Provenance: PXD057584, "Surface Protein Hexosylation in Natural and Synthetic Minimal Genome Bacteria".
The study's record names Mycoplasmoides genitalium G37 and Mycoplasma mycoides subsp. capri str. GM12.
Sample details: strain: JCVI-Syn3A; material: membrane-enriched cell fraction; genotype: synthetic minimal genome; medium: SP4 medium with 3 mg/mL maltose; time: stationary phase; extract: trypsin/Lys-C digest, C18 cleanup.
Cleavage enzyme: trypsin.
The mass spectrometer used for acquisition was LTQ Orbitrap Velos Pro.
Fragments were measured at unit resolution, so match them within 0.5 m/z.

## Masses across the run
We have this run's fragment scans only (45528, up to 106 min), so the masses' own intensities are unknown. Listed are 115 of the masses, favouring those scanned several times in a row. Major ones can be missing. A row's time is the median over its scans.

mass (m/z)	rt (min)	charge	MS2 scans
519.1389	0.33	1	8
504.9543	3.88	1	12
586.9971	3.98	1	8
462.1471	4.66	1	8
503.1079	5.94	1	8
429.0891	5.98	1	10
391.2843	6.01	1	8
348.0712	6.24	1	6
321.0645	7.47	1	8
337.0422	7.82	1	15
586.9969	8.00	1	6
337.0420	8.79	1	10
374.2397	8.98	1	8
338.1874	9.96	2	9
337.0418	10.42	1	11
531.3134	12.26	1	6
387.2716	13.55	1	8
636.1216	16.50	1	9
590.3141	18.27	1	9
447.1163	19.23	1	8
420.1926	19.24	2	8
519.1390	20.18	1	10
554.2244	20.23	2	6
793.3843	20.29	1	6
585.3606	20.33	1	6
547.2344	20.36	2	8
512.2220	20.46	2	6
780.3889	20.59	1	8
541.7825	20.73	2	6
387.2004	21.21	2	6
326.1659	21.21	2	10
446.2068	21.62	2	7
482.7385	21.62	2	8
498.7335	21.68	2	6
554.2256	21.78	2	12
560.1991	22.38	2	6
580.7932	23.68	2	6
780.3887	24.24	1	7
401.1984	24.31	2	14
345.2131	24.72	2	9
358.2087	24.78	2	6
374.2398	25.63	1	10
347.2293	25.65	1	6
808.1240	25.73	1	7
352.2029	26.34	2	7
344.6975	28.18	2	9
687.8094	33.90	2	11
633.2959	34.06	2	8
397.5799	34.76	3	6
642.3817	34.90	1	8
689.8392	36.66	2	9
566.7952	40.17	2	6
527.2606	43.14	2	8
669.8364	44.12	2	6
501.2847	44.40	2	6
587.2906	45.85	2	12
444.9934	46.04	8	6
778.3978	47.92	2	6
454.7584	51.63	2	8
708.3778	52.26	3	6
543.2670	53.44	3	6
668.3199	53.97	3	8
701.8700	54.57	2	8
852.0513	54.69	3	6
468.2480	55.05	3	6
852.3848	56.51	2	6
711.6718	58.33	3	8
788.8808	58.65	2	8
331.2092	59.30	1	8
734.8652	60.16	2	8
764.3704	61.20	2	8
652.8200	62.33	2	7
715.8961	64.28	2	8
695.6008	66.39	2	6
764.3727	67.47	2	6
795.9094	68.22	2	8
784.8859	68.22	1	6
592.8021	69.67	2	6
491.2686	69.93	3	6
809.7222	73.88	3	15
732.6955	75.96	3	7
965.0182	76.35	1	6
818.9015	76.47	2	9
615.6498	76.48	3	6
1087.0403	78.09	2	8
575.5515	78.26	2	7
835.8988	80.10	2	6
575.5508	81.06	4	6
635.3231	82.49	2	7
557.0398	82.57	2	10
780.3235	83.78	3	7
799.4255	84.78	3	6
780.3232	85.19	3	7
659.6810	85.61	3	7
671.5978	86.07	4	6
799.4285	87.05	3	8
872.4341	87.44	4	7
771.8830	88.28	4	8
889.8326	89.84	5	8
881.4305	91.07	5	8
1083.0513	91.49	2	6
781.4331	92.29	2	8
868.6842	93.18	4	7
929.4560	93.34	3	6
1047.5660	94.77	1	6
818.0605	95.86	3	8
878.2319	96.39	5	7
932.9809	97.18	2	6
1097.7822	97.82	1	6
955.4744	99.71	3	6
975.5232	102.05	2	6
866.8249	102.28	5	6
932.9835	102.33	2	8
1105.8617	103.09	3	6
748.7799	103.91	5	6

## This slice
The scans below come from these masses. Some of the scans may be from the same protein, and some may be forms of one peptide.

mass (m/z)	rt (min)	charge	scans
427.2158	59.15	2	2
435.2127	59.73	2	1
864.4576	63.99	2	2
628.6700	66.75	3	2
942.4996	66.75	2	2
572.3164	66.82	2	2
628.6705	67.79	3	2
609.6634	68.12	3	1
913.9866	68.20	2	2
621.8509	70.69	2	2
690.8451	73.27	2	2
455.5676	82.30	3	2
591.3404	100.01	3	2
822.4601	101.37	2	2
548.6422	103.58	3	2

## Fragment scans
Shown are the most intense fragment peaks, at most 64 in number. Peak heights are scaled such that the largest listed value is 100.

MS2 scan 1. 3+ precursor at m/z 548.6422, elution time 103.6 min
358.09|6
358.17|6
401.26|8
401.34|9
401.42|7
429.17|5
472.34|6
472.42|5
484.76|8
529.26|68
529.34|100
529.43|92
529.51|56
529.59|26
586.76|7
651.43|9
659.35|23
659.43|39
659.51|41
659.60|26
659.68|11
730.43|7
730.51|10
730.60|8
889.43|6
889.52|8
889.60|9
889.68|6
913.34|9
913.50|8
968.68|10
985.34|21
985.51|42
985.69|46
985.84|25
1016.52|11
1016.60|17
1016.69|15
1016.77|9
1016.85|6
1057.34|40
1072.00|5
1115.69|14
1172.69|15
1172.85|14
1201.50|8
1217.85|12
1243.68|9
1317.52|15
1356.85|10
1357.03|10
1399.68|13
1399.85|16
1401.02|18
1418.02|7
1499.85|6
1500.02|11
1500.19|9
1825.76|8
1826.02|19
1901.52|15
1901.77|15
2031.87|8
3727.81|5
ID: LLDFAVAGDNVGALLR (0.99)
Peak assignments: y3 at 401.34 | y8^2 at 429.17 | y4 at 472.34 | y5 at 529.34 | b12^2 at 586.76 | b6 at 659.51 | b7 at 730.51 | y10-17 at 968.68 | y10 at 985.69 | b10 at 1016.60 | b11 at 1115.69 | b12 at 1172.69 | b13 at 1243.68 | b14 at 1356.85 | y14-18 at 1399.85 | y14 at 1418.02

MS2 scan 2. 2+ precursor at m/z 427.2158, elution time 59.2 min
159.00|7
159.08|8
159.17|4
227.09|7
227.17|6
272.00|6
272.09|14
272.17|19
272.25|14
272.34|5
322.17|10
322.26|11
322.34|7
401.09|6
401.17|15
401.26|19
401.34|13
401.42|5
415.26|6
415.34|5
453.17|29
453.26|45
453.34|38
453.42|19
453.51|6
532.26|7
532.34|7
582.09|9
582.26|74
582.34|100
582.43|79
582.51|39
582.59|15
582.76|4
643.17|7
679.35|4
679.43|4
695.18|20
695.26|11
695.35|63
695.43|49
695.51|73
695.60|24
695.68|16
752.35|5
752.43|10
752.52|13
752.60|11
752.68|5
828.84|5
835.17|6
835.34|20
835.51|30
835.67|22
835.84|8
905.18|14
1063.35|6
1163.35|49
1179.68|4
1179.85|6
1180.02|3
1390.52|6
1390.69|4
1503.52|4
ID: TGLEMFR (0.75); or TGIEMFR (0.25)
Peak assignments for the leading candidate: b2 at 159.08 | b3 at 272.17 | y2 at 322.26 | b4 at 401.26 | y3 at 453.26 | b5 at 532.26 | y4 at 582.34 | b6 at 679.43 | y5 at 695.51 | y6 at 752.52

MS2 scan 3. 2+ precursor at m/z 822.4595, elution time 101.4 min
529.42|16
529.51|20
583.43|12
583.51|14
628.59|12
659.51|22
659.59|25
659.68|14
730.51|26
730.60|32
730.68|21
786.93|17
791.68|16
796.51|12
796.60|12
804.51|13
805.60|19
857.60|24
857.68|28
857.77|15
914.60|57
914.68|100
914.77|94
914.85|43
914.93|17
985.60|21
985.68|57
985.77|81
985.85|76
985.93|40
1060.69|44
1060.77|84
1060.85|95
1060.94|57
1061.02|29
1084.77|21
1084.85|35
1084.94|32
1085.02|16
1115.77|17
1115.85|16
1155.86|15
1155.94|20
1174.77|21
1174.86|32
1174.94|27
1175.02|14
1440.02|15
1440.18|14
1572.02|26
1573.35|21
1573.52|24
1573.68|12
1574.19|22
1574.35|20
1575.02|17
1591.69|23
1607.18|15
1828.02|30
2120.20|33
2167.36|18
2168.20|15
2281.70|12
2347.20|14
The same neutral mass as scan 1, in a different charge state, but 2 min earlier. Recurring here: that scan's b6, b7, b11, y5 and y10.
ID: LLDFAVAGDNVGALLR (0.90)
Peak assignments: y5 at 529.51 | y6 at 628.59 | b6 at 659.59 | b7 at 730.60 | y8 at 857.68 | y9 at 914.68 | y10 at 985.77 | y11 at 1084.85 | b11 at 1115.77 | y12 at 1155.94

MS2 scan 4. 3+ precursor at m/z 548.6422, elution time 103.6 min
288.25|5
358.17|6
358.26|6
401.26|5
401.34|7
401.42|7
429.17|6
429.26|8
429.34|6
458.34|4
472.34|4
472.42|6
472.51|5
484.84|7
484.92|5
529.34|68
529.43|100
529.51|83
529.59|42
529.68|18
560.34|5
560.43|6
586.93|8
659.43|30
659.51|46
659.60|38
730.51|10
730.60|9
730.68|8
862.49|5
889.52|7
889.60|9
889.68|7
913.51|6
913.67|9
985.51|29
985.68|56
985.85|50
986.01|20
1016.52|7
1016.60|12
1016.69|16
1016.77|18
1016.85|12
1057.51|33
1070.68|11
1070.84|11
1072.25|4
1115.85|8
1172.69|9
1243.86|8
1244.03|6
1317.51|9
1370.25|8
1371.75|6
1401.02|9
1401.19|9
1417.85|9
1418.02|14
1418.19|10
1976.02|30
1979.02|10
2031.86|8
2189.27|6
Same precursor as scan 1 and at about the same time. The peaks in common include that scan's b12^2, b13, y3, y4, y5, y8^2, y10 and y14.
ID: LLDFAVAGDNVGALLR (0.99)
Peak assignments: y2 at 288.25 | y3 at 401.34 | y8^2 at 429.26 | y4 at 472.42 | y5 at 529.43 | b5 at 560.43 | b12^2 at 586.93 | b6 at 659.51 | b7 at 730.51 | y10 at 985.68 | b10 at 1016.77 | b11 at 1115.85 | b12 at 1172.69 | b13 at 1243.86 | y14-17 at 1401.02 | y14 at 1418.02

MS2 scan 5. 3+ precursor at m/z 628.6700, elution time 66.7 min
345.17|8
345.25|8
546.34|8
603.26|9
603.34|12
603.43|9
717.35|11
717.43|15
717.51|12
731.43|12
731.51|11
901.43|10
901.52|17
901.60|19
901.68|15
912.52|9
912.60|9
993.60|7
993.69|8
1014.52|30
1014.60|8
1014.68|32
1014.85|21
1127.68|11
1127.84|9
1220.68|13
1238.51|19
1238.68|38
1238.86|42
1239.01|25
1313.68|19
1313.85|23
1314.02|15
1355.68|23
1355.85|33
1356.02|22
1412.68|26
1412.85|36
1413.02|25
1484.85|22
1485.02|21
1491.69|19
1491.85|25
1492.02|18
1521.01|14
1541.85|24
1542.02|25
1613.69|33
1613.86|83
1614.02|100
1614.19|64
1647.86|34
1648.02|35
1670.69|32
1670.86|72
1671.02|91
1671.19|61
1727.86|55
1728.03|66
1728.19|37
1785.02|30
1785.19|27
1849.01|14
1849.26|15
ID: [Carbamidomethyl]-VNEEVEIIGLKEEPTK (0.20); or VNE[Carbamidomethyl]EVEIIGLKEEPTK (0.05); or VNEE[Carbamidomethyl]VEIIGLKEEPTK (0.05); or VNEEVE[Carbamidomethyl]IIGLKEEPTK (0.05)
Peak assignments for the leading candidate: y3 at 345.17 | y5 at 603.34 | y6 at 731.43 | y8 at 901.60 | y9 at 1014.68 | y10 at 1127.68 | y12 at 1355.85 | y13 at 1484.85 | y14 at 1614.02 | y15 at 1728.03

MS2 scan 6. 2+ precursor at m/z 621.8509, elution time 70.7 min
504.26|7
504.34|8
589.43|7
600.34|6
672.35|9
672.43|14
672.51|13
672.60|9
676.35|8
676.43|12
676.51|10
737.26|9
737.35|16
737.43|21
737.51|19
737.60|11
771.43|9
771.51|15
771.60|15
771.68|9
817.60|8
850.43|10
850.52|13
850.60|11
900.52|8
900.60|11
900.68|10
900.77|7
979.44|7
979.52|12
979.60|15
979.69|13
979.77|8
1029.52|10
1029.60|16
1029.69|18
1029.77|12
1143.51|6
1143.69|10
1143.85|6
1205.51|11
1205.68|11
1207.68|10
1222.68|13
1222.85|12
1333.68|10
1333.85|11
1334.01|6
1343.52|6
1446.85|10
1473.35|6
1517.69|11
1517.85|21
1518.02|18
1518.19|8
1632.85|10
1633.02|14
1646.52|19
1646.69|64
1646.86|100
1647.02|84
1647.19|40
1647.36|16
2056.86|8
ID: VNEEVEIIGLK (0.90)
Peak assignments: y6 at 672.43 | y7 at 771.51 | y8 at 900.60 | y9 at 1029.69 | y10 at 1143.69

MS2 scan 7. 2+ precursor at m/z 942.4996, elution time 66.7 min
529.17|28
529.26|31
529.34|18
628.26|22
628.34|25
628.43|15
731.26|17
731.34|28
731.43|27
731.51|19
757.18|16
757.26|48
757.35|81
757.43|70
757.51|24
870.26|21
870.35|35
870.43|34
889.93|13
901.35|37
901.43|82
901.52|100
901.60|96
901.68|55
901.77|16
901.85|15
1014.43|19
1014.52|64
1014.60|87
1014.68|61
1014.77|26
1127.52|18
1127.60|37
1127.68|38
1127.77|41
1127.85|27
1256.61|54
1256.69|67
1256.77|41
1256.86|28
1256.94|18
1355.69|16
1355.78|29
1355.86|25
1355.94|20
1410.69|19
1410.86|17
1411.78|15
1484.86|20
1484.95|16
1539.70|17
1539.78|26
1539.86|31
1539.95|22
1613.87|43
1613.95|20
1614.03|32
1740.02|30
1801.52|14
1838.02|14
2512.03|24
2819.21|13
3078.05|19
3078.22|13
ID: [Carbamidomethyl]-VNEEVEIIGLKEEPTK (0.65)
Peak assignments: b4 at 529.26 | b5 at 628.34 | y6 at 731.34 | b6 at 757.35 | b7 at 870.35 | y8 at 901.52 | y9 at 1014.60 | y10 at 1127.77 | y11 at 1256.69 | y12 at 1355.78 | b12 at 1410.69 | y13 at 1484.86 | b13 at 1539.86 | y14 at 1613.87

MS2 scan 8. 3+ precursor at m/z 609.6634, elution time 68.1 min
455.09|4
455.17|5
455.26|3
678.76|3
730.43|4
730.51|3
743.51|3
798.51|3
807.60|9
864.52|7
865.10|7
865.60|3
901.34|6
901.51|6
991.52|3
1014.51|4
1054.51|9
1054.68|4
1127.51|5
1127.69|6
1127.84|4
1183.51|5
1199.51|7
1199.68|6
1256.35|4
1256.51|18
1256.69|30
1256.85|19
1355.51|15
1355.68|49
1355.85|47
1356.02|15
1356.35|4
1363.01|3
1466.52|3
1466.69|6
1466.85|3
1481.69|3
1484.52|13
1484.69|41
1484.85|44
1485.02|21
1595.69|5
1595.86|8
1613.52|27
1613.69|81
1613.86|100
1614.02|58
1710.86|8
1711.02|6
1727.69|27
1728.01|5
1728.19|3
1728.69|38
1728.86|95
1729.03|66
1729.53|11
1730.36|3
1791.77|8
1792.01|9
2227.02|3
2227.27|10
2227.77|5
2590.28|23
Relative to scan 6, this peptide measures about 584.28 Da heavier. Shifted by that mass: scan 6's y6 to 1256.69 (y11 here), y7 to 1355.68 (y12 here), y8 to 1484.85 (y13 here), y9 to 1613.86 (y14 here), y10 to 1727.69 (y15 here).
ID: VNEEVEIIGLKEEPTK (0.99)
Peak assignments: y12^2 at 678.76 | y14-18^2 at 798.51 | y14^2 at 807.60 | y15^2 at 864.52 | y8 at 901.34 | y9 at 1014.51 | y10 at 1127.69 | y11 at 1256.69 | y12 at 1355.68 | y13-18 at 1466.69 | y13 at 1484.85 | y14-18 at 1595.86 | y14 at 1613.86 | y15-17 at 1710.86 | y15 at 1727.69

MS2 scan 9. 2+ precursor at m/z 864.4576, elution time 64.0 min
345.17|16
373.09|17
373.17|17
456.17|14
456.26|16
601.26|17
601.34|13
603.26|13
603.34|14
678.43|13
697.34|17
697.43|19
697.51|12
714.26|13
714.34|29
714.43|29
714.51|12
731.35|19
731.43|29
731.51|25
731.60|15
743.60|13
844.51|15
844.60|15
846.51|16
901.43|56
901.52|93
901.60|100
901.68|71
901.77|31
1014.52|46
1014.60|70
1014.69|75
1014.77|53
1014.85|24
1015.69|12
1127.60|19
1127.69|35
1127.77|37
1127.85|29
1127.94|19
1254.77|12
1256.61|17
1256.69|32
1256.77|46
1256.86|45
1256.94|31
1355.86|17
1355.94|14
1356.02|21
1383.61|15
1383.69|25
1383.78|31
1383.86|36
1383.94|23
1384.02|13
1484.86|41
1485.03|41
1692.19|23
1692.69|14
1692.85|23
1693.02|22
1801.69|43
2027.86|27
Relative to scan 8, the neutral mass is about 99.07 Da lighter. The peaks in common include that scan's y8, y9, y10, y11, y12, y12^2 and y13.
ID: NEEVEIIGLKEEPTK (0.99)
Peak assignments: y3 or a3 at 345.17 | b3 at 373.17 | y4-18 at 456.26 | b5 at 601.26 | y5 at 603.34 | y12^2 at 678.43 | b6-17 at 697.43 | b6 at 714.43 | y6 at 731.43 | y7 at 844.51 | y8 at 901.60 | y9 at 1014.69 | y10 at 1127.77 | b11 at 1254.77 | y11 at 1256.77 | y12 at 1356.02 | b12 at 1383.86 | y13 at 1485.03

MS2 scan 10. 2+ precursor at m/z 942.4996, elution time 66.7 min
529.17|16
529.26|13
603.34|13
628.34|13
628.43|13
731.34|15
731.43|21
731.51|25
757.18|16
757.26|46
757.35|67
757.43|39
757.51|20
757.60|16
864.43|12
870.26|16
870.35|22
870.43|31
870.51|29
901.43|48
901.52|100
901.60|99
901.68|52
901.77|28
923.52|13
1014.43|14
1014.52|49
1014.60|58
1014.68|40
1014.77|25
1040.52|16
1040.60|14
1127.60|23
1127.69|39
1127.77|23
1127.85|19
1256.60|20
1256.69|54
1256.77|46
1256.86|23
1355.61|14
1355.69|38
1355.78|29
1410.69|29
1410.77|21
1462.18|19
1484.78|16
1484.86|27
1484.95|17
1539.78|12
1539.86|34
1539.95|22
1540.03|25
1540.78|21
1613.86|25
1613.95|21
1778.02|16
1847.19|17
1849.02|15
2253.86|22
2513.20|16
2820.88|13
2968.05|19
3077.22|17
Relative to scan 8, this peptide measures about 57.02 Da heavier. The peaks in common include that scan's y8, y9, y10, y11, y12, y13, y14 and y15^2.
ID: [Carbamidomethyl]-VNEEVEIIGLKEEPTK (0.85)
Peak assignments: b4 at 529.17 | y5 at 603.34 | b5 at 628.34 | y6 at 731.51 | b6 at 757.35 | y15^2 at 864.43 | b7 at 870.43 | y8 at 901.52 | y9 at 1014.60 | b9 at 1040.52 | y10 at 1127.69 | y11 at 1256.69 | y12 at 1355.69 | b12 at 1410.69 | y13 at 1484.86 | b13 at 1539.86 | y14 at 1613.86

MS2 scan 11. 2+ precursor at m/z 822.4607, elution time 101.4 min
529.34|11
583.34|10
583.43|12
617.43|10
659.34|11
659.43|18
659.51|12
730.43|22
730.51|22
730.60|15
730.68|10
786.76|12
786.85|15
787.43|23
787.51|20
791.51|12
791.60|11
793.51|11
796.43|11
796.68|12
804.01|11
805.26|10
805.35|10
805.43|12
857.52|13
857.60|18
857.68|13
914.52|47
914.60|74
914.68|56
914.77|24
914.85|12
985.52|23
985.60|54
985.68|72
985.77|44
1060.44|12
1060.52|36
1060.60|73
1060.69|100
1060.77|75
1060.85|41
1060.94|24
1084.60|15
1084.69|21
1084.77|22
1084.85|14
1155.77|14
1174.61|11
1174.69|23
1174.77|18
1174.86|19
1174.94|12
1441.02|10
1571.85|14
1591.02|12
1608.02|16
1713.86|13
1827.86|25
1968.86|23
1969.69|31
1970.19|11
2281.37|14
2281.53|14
Same neutral mass as scan 1, at another charge, but 2 min earlier. Recurring here: scan 1's b6, b7, y5 and y10.
ID: LLDFAVAGDNVGALLR (0.90)
Peak assignments: y5 at 529.34 | b6 at 659.43 | b7 at 730.51 | b8 at 787.43 | y8 at 857.60 | y9 at 914.60 | y10 at 985.68 | y11 at 1084.77 | y12 at 1155.77

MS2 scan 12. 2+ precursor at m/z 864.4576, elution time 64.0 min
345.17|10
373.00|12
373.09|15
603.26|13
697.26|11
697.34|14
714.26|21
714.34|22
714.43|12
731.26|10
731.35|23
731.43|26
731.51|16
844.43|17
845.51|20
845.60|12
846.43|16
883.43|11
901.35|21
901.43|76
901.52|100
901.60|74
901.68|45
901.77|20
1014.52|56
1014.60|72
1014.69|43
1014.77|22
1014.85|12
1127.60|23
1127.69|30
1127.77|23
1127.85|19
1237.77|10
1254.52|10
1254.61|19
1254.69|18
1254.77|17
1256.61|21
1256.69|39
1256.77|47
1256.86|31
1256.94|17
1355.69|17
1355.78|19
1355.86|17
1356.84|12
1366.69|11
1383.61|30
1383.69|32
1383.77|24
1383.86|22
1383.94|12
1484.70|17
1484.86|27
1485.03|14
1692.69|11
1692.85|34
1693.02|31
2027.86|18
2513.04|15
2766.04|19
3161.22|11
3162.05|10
The same precursor as scan 9 and at about the same time. Shared peaks include scan 9's y6, y7, y8, y9, y10, y11, y12 and y13.
ID: NEEVEIIGLKEEPTK (0.99)
Peak assignments: y3 or a3 at 345.17 | b3 at 373.09 | y5 at 603.26 | b6-17 at 697.34 | b6 at 714.34 | y6 at 731.43 | y7 at 844.43 | y8-18 at 883.43 | y8 at 901.52 | y9 at 1014.60 | y10 at 1127.69 | b11-17 at 1237.77 | b11 at 1254.61 | y11 at 1256.77 | y12 at 1355.78 | b12-17 at 1366.69 | b12 at 1383.69 | y13 at 1484.86

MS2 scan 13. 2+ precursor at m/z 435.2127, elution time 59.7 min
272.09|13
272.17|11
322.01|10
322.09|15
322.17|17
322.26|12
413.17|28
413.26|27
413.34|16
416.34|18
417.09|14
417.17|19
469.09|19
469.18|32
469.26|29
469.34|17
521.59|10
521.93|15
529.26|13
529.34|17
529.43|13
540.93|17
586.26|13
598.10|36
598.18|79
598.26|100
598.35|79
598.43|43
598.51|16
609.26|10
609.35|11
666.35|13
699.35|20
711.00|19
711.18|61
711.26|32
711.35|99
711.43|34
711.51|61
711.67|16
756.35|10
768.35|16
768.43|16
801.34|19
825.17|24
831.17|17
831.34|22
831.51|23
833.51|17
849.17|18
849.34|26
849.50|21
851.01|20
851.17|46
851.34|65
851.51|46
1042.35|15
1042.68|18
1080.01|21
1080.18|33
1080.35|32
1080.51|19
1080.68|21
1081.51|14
ID: TGLEM[Oxidation]FR (0.65); or TGIEM[Oxidation]FR (0.20)
Peak assignments for the leading candidate: b3 at 272.09 | y2 at 322.17 | y3 at 469.18 | y4 at 598.26 | y5 at 711.35 | y6 at 768.35

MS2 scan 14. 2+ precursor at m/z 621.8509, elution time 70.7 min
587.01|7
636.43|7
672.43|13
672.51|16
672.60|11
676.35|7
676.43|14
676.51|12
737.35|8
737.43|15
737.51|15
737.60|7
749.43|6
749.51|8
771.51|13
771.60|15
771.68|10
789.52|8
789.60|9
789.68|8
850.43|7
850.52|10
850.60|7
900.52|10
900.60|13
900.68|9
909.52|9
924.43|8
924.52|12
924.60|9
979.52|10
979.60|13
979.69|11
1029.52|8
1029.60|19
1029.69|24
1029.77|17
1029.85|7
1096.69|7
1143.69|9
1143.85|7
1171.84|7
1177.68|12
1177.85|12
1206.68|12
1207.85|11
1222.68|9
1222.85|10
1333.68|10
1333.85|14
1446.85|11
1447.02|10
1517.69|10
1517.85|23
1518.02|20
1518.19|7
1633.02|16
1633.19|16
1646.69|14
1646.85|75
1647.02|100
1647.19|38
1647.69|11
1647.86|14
Same precursor as scan 6 and at about the same time. Recurring here: that scan's y6, y7, y8, y9 and y10.
ID: VNEEVEIIGLK (0.90)
Peak assignments: y6 at 672.51 | y7 at 771.60 | y8 at 900.60 | b8-17 at 909.52 | y9 at 1029.69 | b10 at 1096.69 | y10 at 1143.69

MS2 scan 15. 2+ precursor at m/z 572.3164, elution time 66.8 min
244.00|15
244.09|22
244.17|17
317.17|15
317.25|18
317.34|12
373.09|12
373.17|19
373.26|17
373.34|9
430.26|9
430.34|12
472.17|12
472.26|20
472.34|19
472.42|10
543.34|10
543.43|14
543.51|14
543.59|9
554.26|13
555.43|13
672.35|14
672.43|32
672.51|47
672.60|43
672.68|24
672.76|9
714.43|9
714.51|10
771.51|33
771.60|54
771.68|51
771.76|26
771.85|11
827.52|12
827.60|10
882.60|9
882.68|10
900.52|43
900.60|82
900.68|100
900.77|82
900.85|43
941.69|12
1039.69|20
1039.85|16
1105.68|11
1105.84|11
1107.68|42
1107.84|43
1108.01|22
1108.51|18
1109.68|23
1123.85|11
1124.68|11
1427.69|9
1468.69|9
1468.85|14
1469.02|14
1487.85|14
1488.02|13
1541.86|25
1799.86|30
Relative to scan 6, the neutral mass is about 99.07 Da lighter. Shared peaks include scan 6's y6, y7 and y8.
ID: NEEVEIIGLK (0.90)
Peak assignments: b2 at 244.09 | y3 at 317.25 | b3 at 373.17 | y4 at 430.34 | b4 at 472.26 | y5 at 543.43 | y6 at 672.51 | b6 at 714.51 | y7 at 771.60 | b7 at 827.52 | y8-18 at 882.68 | y8 at 900.68

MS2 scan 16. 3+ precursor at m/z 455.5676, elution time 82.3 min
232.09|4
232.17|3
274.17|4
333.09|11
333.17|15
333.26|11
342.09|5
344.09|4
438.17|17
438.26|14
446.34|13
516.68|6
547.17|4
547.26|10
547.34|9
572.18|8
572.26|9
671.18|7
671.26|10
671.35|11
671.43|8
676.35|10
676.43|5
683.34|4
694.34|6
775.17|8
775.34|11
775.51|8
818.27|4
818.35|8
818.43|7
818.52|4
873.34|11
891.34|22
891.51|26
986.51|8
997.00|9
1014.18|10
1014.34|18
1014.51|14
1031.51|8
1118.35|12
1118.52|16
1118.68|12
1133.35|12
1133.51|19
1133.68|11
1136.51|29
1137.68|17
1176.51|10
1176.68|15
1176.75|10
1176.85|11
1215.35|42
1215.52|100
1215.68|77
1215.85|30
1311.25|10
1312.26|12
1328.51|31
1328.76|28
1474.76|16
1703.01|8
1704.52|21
ID: MPVEDVFTITGR (0.99)
Peak assignments: y2 at 232.09 | y5^2 at 274.17 | y3 at 333.17 | y4 or y8-17^2 at 446.34 | b9^2 at 516.68 | y5 at 547.26 | b5 at 572.26 | b6 at 671.35 | y6-18 at 676.35 | y6 at 694.34 | y7-18 at 775.51 | b7 at 818.35 | b9-18 at 1014.51 | y10-18 at 1118.52 | b10 at 1133.51 | y10 at 1136.51 | y10 isotope at 1137.68

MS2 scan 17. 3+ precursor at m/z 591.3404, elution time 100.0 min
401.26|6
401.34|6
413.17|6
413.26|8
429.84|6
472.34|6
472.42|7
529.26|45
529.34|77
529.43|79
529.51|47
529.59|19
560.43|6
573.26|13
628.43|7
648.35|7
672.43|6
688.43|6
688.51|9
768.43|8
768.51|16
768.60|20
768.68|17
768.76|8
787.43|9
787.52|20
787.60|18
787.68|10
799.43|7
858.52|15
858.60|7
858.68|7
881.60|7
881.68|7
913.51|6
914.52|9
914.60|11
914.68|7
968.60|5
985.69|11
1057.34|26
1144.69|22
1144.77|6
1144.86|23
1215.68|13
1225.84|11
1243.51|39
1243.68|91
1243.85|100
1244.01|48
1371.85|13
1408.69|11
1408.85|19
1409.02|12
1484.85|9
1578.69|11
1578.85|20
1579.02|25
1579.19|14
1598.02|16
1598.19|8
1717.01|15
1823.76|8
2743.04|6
Relative to scan 11, the neutral mass is about 128.09 Da heavier. The peaks in common include that scan's y5, y9 and y10. Shifted by that mass: scan 11's b6 to 787.52 (b7 here), b7 to 858.52 (b8 here).
ID: KLLDFAVAGDNVGALLR (0.99)
Peak assignments: y3 at 401.34 | y4 at 472.42 | y5 at 529.43 | b11^2 at 573.26 | y6 at 628.43 | b6 at 688.51 | b7 at 787.52 | b16^2 at 799.43 | b8 at 858.52 | y9 at 914.60 | y10-17 at 968.60 | y10 at 985.69 | b11 at 1144.86 | b12-18 at 1225.84 | b12 at 1243.85 | b14 at 1371.85 | b15 at 1484.85 | b16 at 1598.02

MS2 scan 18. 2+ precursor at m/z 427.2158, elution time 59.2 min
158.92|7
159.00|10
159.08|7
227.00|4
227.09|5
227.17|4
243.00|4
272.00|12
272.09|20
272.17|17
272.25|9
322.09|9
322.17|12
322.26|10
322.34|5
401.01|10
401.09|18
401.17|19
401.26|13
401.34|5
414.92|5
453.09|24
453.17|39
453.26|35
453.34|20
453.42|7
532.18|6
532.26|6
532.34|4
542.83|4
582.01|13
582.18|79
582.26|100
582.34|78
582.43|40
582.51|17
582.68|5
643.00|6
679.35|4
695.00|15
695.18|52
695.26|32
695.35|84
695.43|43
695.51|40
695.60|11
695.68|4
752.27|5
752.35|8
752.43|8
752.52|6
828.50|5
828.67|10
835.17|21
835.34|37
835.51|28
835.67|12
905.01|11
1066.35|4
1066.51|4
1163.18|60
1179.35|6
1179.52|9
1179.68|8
ID: TGLEMFR (0.75); or TGIEMFR (0.25)
Peak assignments for the leading candidate: b2 at 159.00 | b3 at 272.09 | y2 at 322.17 | b4 at 401.17 | y3 at 453.17 | b5 at 532.26 | y4 at 582.26 | b6 at 679.35 | y5 at 695.35 | y6 at 752.43

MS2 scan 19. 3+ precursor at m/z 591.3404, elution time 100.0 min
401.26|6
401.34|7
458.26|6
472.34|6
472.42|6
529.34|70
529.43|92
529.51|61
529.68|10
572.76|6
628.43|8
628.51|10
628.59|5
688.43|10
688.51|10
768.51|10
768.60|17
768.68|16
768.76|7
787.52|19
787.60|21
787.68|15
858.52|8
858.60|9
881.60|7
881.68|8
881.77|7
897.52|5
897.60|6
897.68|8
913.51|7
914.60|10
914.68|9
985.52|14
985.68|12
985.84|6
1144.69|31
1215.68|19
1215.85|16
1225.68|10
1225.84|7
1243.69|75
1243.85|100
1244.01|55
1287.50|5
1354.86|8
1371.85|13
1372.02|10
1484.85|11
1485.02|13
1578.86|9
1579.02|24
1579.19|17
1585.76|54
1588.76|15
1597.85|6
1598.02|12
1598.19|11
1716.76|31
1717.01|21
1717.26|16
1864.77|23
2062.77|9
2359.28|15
Same precursor as scan 17 and at about the same time. Recurring here: scan 17's b15, b16, y3, y4, y5, y6, y9 and y10.
ID: KLLDFAVAGDNVGALLR (0.99)
Peak assignments: y3 at 401.34 | y4 at 472.42 | y5 at 529.43 | b11^2 at 572.76 | y6 at 628.51 | b6 at 688.51 | b7 at 787.60 | b8 at 858.60 | b9-18 or y9-17 at 897.68 | y9 at 914.60 | y10 at 985.52 | b11 at 1144.69 | b12-18 at 1225.68 | b12 at 1243.85 | b14-17 at 1354.86 | b14 at 1371.85 | b15 at 1485.02 | b16 at 1598.02

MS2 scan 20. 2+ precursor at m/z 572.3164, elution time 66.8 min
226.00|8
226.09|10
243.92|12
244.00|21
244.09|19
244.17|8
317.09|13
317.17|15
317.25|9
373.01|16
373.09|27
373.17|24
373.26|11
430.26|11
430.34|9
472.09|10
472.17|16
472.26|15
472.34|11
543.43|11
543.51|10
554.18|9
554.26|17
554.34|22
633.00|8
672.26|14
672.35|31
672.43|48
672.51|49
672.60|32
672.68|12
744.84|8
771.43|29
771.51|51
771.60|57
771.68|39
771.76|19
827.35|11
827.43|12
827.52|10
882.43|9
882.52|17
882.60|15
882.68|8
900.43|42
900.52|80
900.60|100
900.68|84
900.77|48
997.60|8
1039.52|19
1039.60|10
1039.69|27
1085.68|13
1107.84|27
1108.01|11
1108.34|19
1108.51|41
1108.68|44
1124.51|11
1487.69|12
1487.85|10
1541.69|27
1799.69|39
The same precursor as scan 15 and at about the same time. The peaks in common include that scan's b4, b7, y3, y4, y5, y6, y7 and y8.
ID: NEEVEIIGLK (0.99)
Peak assignments: b2-18 at 226.09 | b2 at 244.00 | y3 at 317.17 | b3 at 373.09 | y4 at 430.26 | b4 at 472.17 | y5 at 543.43 | y6 at 672.51 | y7 at 771.60 | b7 at 827.43 | y8-18 at 882.52 | y8 at 900.60 | b9 at 997.60

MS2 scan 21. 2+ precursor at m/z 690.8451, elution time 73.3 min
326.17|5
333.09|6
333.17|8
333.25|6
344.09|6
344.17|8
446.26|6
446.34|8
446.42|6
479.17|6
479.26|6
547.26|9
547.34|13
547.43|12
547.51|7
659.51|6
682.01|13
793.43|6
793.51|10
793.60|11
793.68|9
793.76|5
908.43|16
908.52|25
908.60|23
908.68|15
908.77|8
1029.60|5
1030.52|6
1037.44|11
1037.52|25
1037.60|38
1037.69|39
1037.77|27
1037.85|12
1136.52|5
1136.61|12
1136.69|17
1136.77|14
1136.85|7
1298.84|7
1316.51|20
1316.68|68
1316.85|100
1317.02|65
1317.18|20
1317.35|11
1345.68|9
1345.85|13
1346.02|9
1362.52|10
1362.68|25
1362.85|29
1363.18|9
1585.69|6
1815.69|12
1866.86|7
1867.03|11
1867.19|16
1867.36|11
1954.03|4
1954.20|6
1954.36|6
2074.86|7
Against scan 16, the neutral mass is about 15.99 Da heavier. Recurring here: that scan's y3, y5 and y10.
ID: M[Oxidation]PVEDVFTITGR (0.90)
Peak assignments: b3-18 at 326.17 | y3 at 333.17 | b3 at 344.17 | y4 at 446.34 | y5 at 547.34 | a6 at 659.51 | precursor-18^2 at 682.01 | y7 at 793.60 | y8 at 908.52 | b9-18 at 1030.52 | y9 at 1037.69 | y10 at 1136.69

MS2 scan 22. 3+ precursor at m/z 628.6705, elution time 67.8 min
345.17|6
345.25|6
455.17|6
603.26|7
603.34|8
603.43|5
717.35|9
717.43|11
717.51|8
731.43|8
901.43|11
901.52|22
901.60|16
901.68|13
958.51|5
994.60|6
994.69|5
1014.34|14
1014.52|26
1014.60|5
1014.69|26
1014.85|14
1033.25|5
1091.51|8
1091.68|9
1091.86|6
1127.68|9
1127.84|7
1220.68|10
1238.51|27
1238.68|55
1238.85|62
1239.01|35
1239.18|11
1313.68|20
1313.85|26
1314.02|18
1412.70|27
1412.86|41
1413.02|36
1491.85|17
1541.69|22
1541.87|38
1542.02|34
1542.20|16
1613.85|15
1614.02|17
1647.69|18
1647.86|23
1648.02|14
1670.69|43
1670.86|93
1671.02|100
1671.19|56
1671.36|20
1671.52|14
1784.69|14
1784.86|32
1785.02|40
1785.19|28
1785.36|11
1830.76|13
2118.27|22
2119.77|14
ID: VNEEVE[Carbamidomethyl]IIGLKEEPTK (0.30); or [Carbamidomethyl]-VNEEVEIIGLKEEPTK (0.25); or VNE[Carbamidomethyl]EVEIIGLKEEPTK (0.10); or VNEE[Carbamidomethyl]VEIIGLKEEPTK (0.05)
Peak assignments for the leading candidate: y3 at 345.17 | b4-17 at 455.17 | y5 at 603.34 | y6 at 731.43 | y8 at 901.52 | y9 at 1014.69 | y10 at 1127.68 | y11 at 1313.85 | y12 at 1412.86 | y13 at 1541.87 | y14 at 1671.02 | y15 at 1785.02

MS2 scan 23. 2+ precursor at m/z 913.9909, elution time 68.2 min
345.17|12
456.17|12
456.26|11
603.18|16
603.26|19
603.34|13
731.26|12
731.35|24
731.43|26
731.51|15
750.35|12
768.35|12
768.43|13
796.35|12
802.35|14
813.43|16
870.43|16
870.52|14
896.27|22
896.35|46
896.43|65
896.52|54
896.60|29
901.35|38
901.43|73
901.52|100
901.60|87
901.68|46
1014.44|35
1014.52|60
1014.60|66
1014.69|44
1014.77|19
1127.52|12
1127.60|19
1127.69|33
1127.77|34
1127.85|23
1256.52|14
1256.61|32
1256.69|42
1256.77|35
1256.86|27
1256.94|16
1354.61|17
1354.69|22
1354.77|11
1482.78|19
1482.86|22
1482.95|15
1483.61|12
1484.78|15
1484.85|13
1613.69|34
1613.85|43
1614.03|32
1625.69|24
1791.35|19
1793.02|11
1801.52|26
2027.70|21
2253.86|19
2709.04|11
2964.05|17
Same neutral mass as scan 8, at another charge and at about the same time. Recurring here: that scan's y8, y9, y10, y11, y13 and y14.
ID: VNEEVEIIGLKEEPTK (0.99)
Peak assignments: y3 at 345.17 | y4-18 at 456.17 | y5 at 603.26 | y6 at 731.43 | b7-17 at 796.35 | b7 at 813.43 | y8 at 901.52 | y9 at 1014.60 | y10 at 1127.77 | y11 at 1256.69 | b13 at 1482.86 | y13 at 1484.78 | y14 at 1613.85

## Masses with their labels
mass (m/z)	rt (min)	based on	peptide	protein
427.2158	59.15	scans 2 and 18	TGLEMFR (I or L uncertain)	tuf
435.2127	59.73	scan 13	TGLEM[Oxidation]FR (I or L uncertain)	tuf
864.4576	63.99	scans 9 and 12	NEEVEIIGLKEEPTK	tuf
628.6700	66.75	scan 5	[Carbamidomethyl]-VNEEVEIIGLKEEPTK (only a guess)	tuf, if the peptide is right
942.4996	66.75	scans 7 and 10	[Carbamidomethyl]-VNEEVEIIGLKEEPTK	tuf
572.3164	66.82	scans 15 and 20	NEEVEIIGLK	tuf
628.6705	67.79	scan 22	VNEEVE[Carbamidomethyl]IIGLKEEPTK (only a guess)	tuf, if the peptide is right
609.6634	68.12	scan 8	VNEEVEIIGLKEEPTK	tuf
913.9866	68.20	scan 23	VNEEVEIIGLKEEPTK	tuf
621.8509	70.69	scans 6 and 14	VNEEVEIIGLK	tuf
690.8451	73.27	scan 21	M[Oxidation]PVEDVFTITGR	tuf
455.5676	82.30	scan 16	MPVEDVFTITGR	tuf
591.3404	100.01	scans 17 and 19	KLLDFAVAGDNVGALLR	tuf
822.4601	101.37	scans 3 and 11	LLDFAVAGDNVGALLR	tuf
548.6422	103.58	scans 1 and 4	LLDFAVAGDNVGALLR	tuf

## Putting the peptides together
- Scans 1, 2, 3, 4, 6, 8, 9, 10, 11, 12, 13, 14, 15, 16, 17, 18, 19, 20, 21 and 23: 8 peptides of Elongation factor Tu (tuf, Q6MU81, Mycoplasma mycoides). These scans cover residues 213-224, 239-254 and 258-281 of its 395 residues. Scans 5, 7 and 22 may belong here too.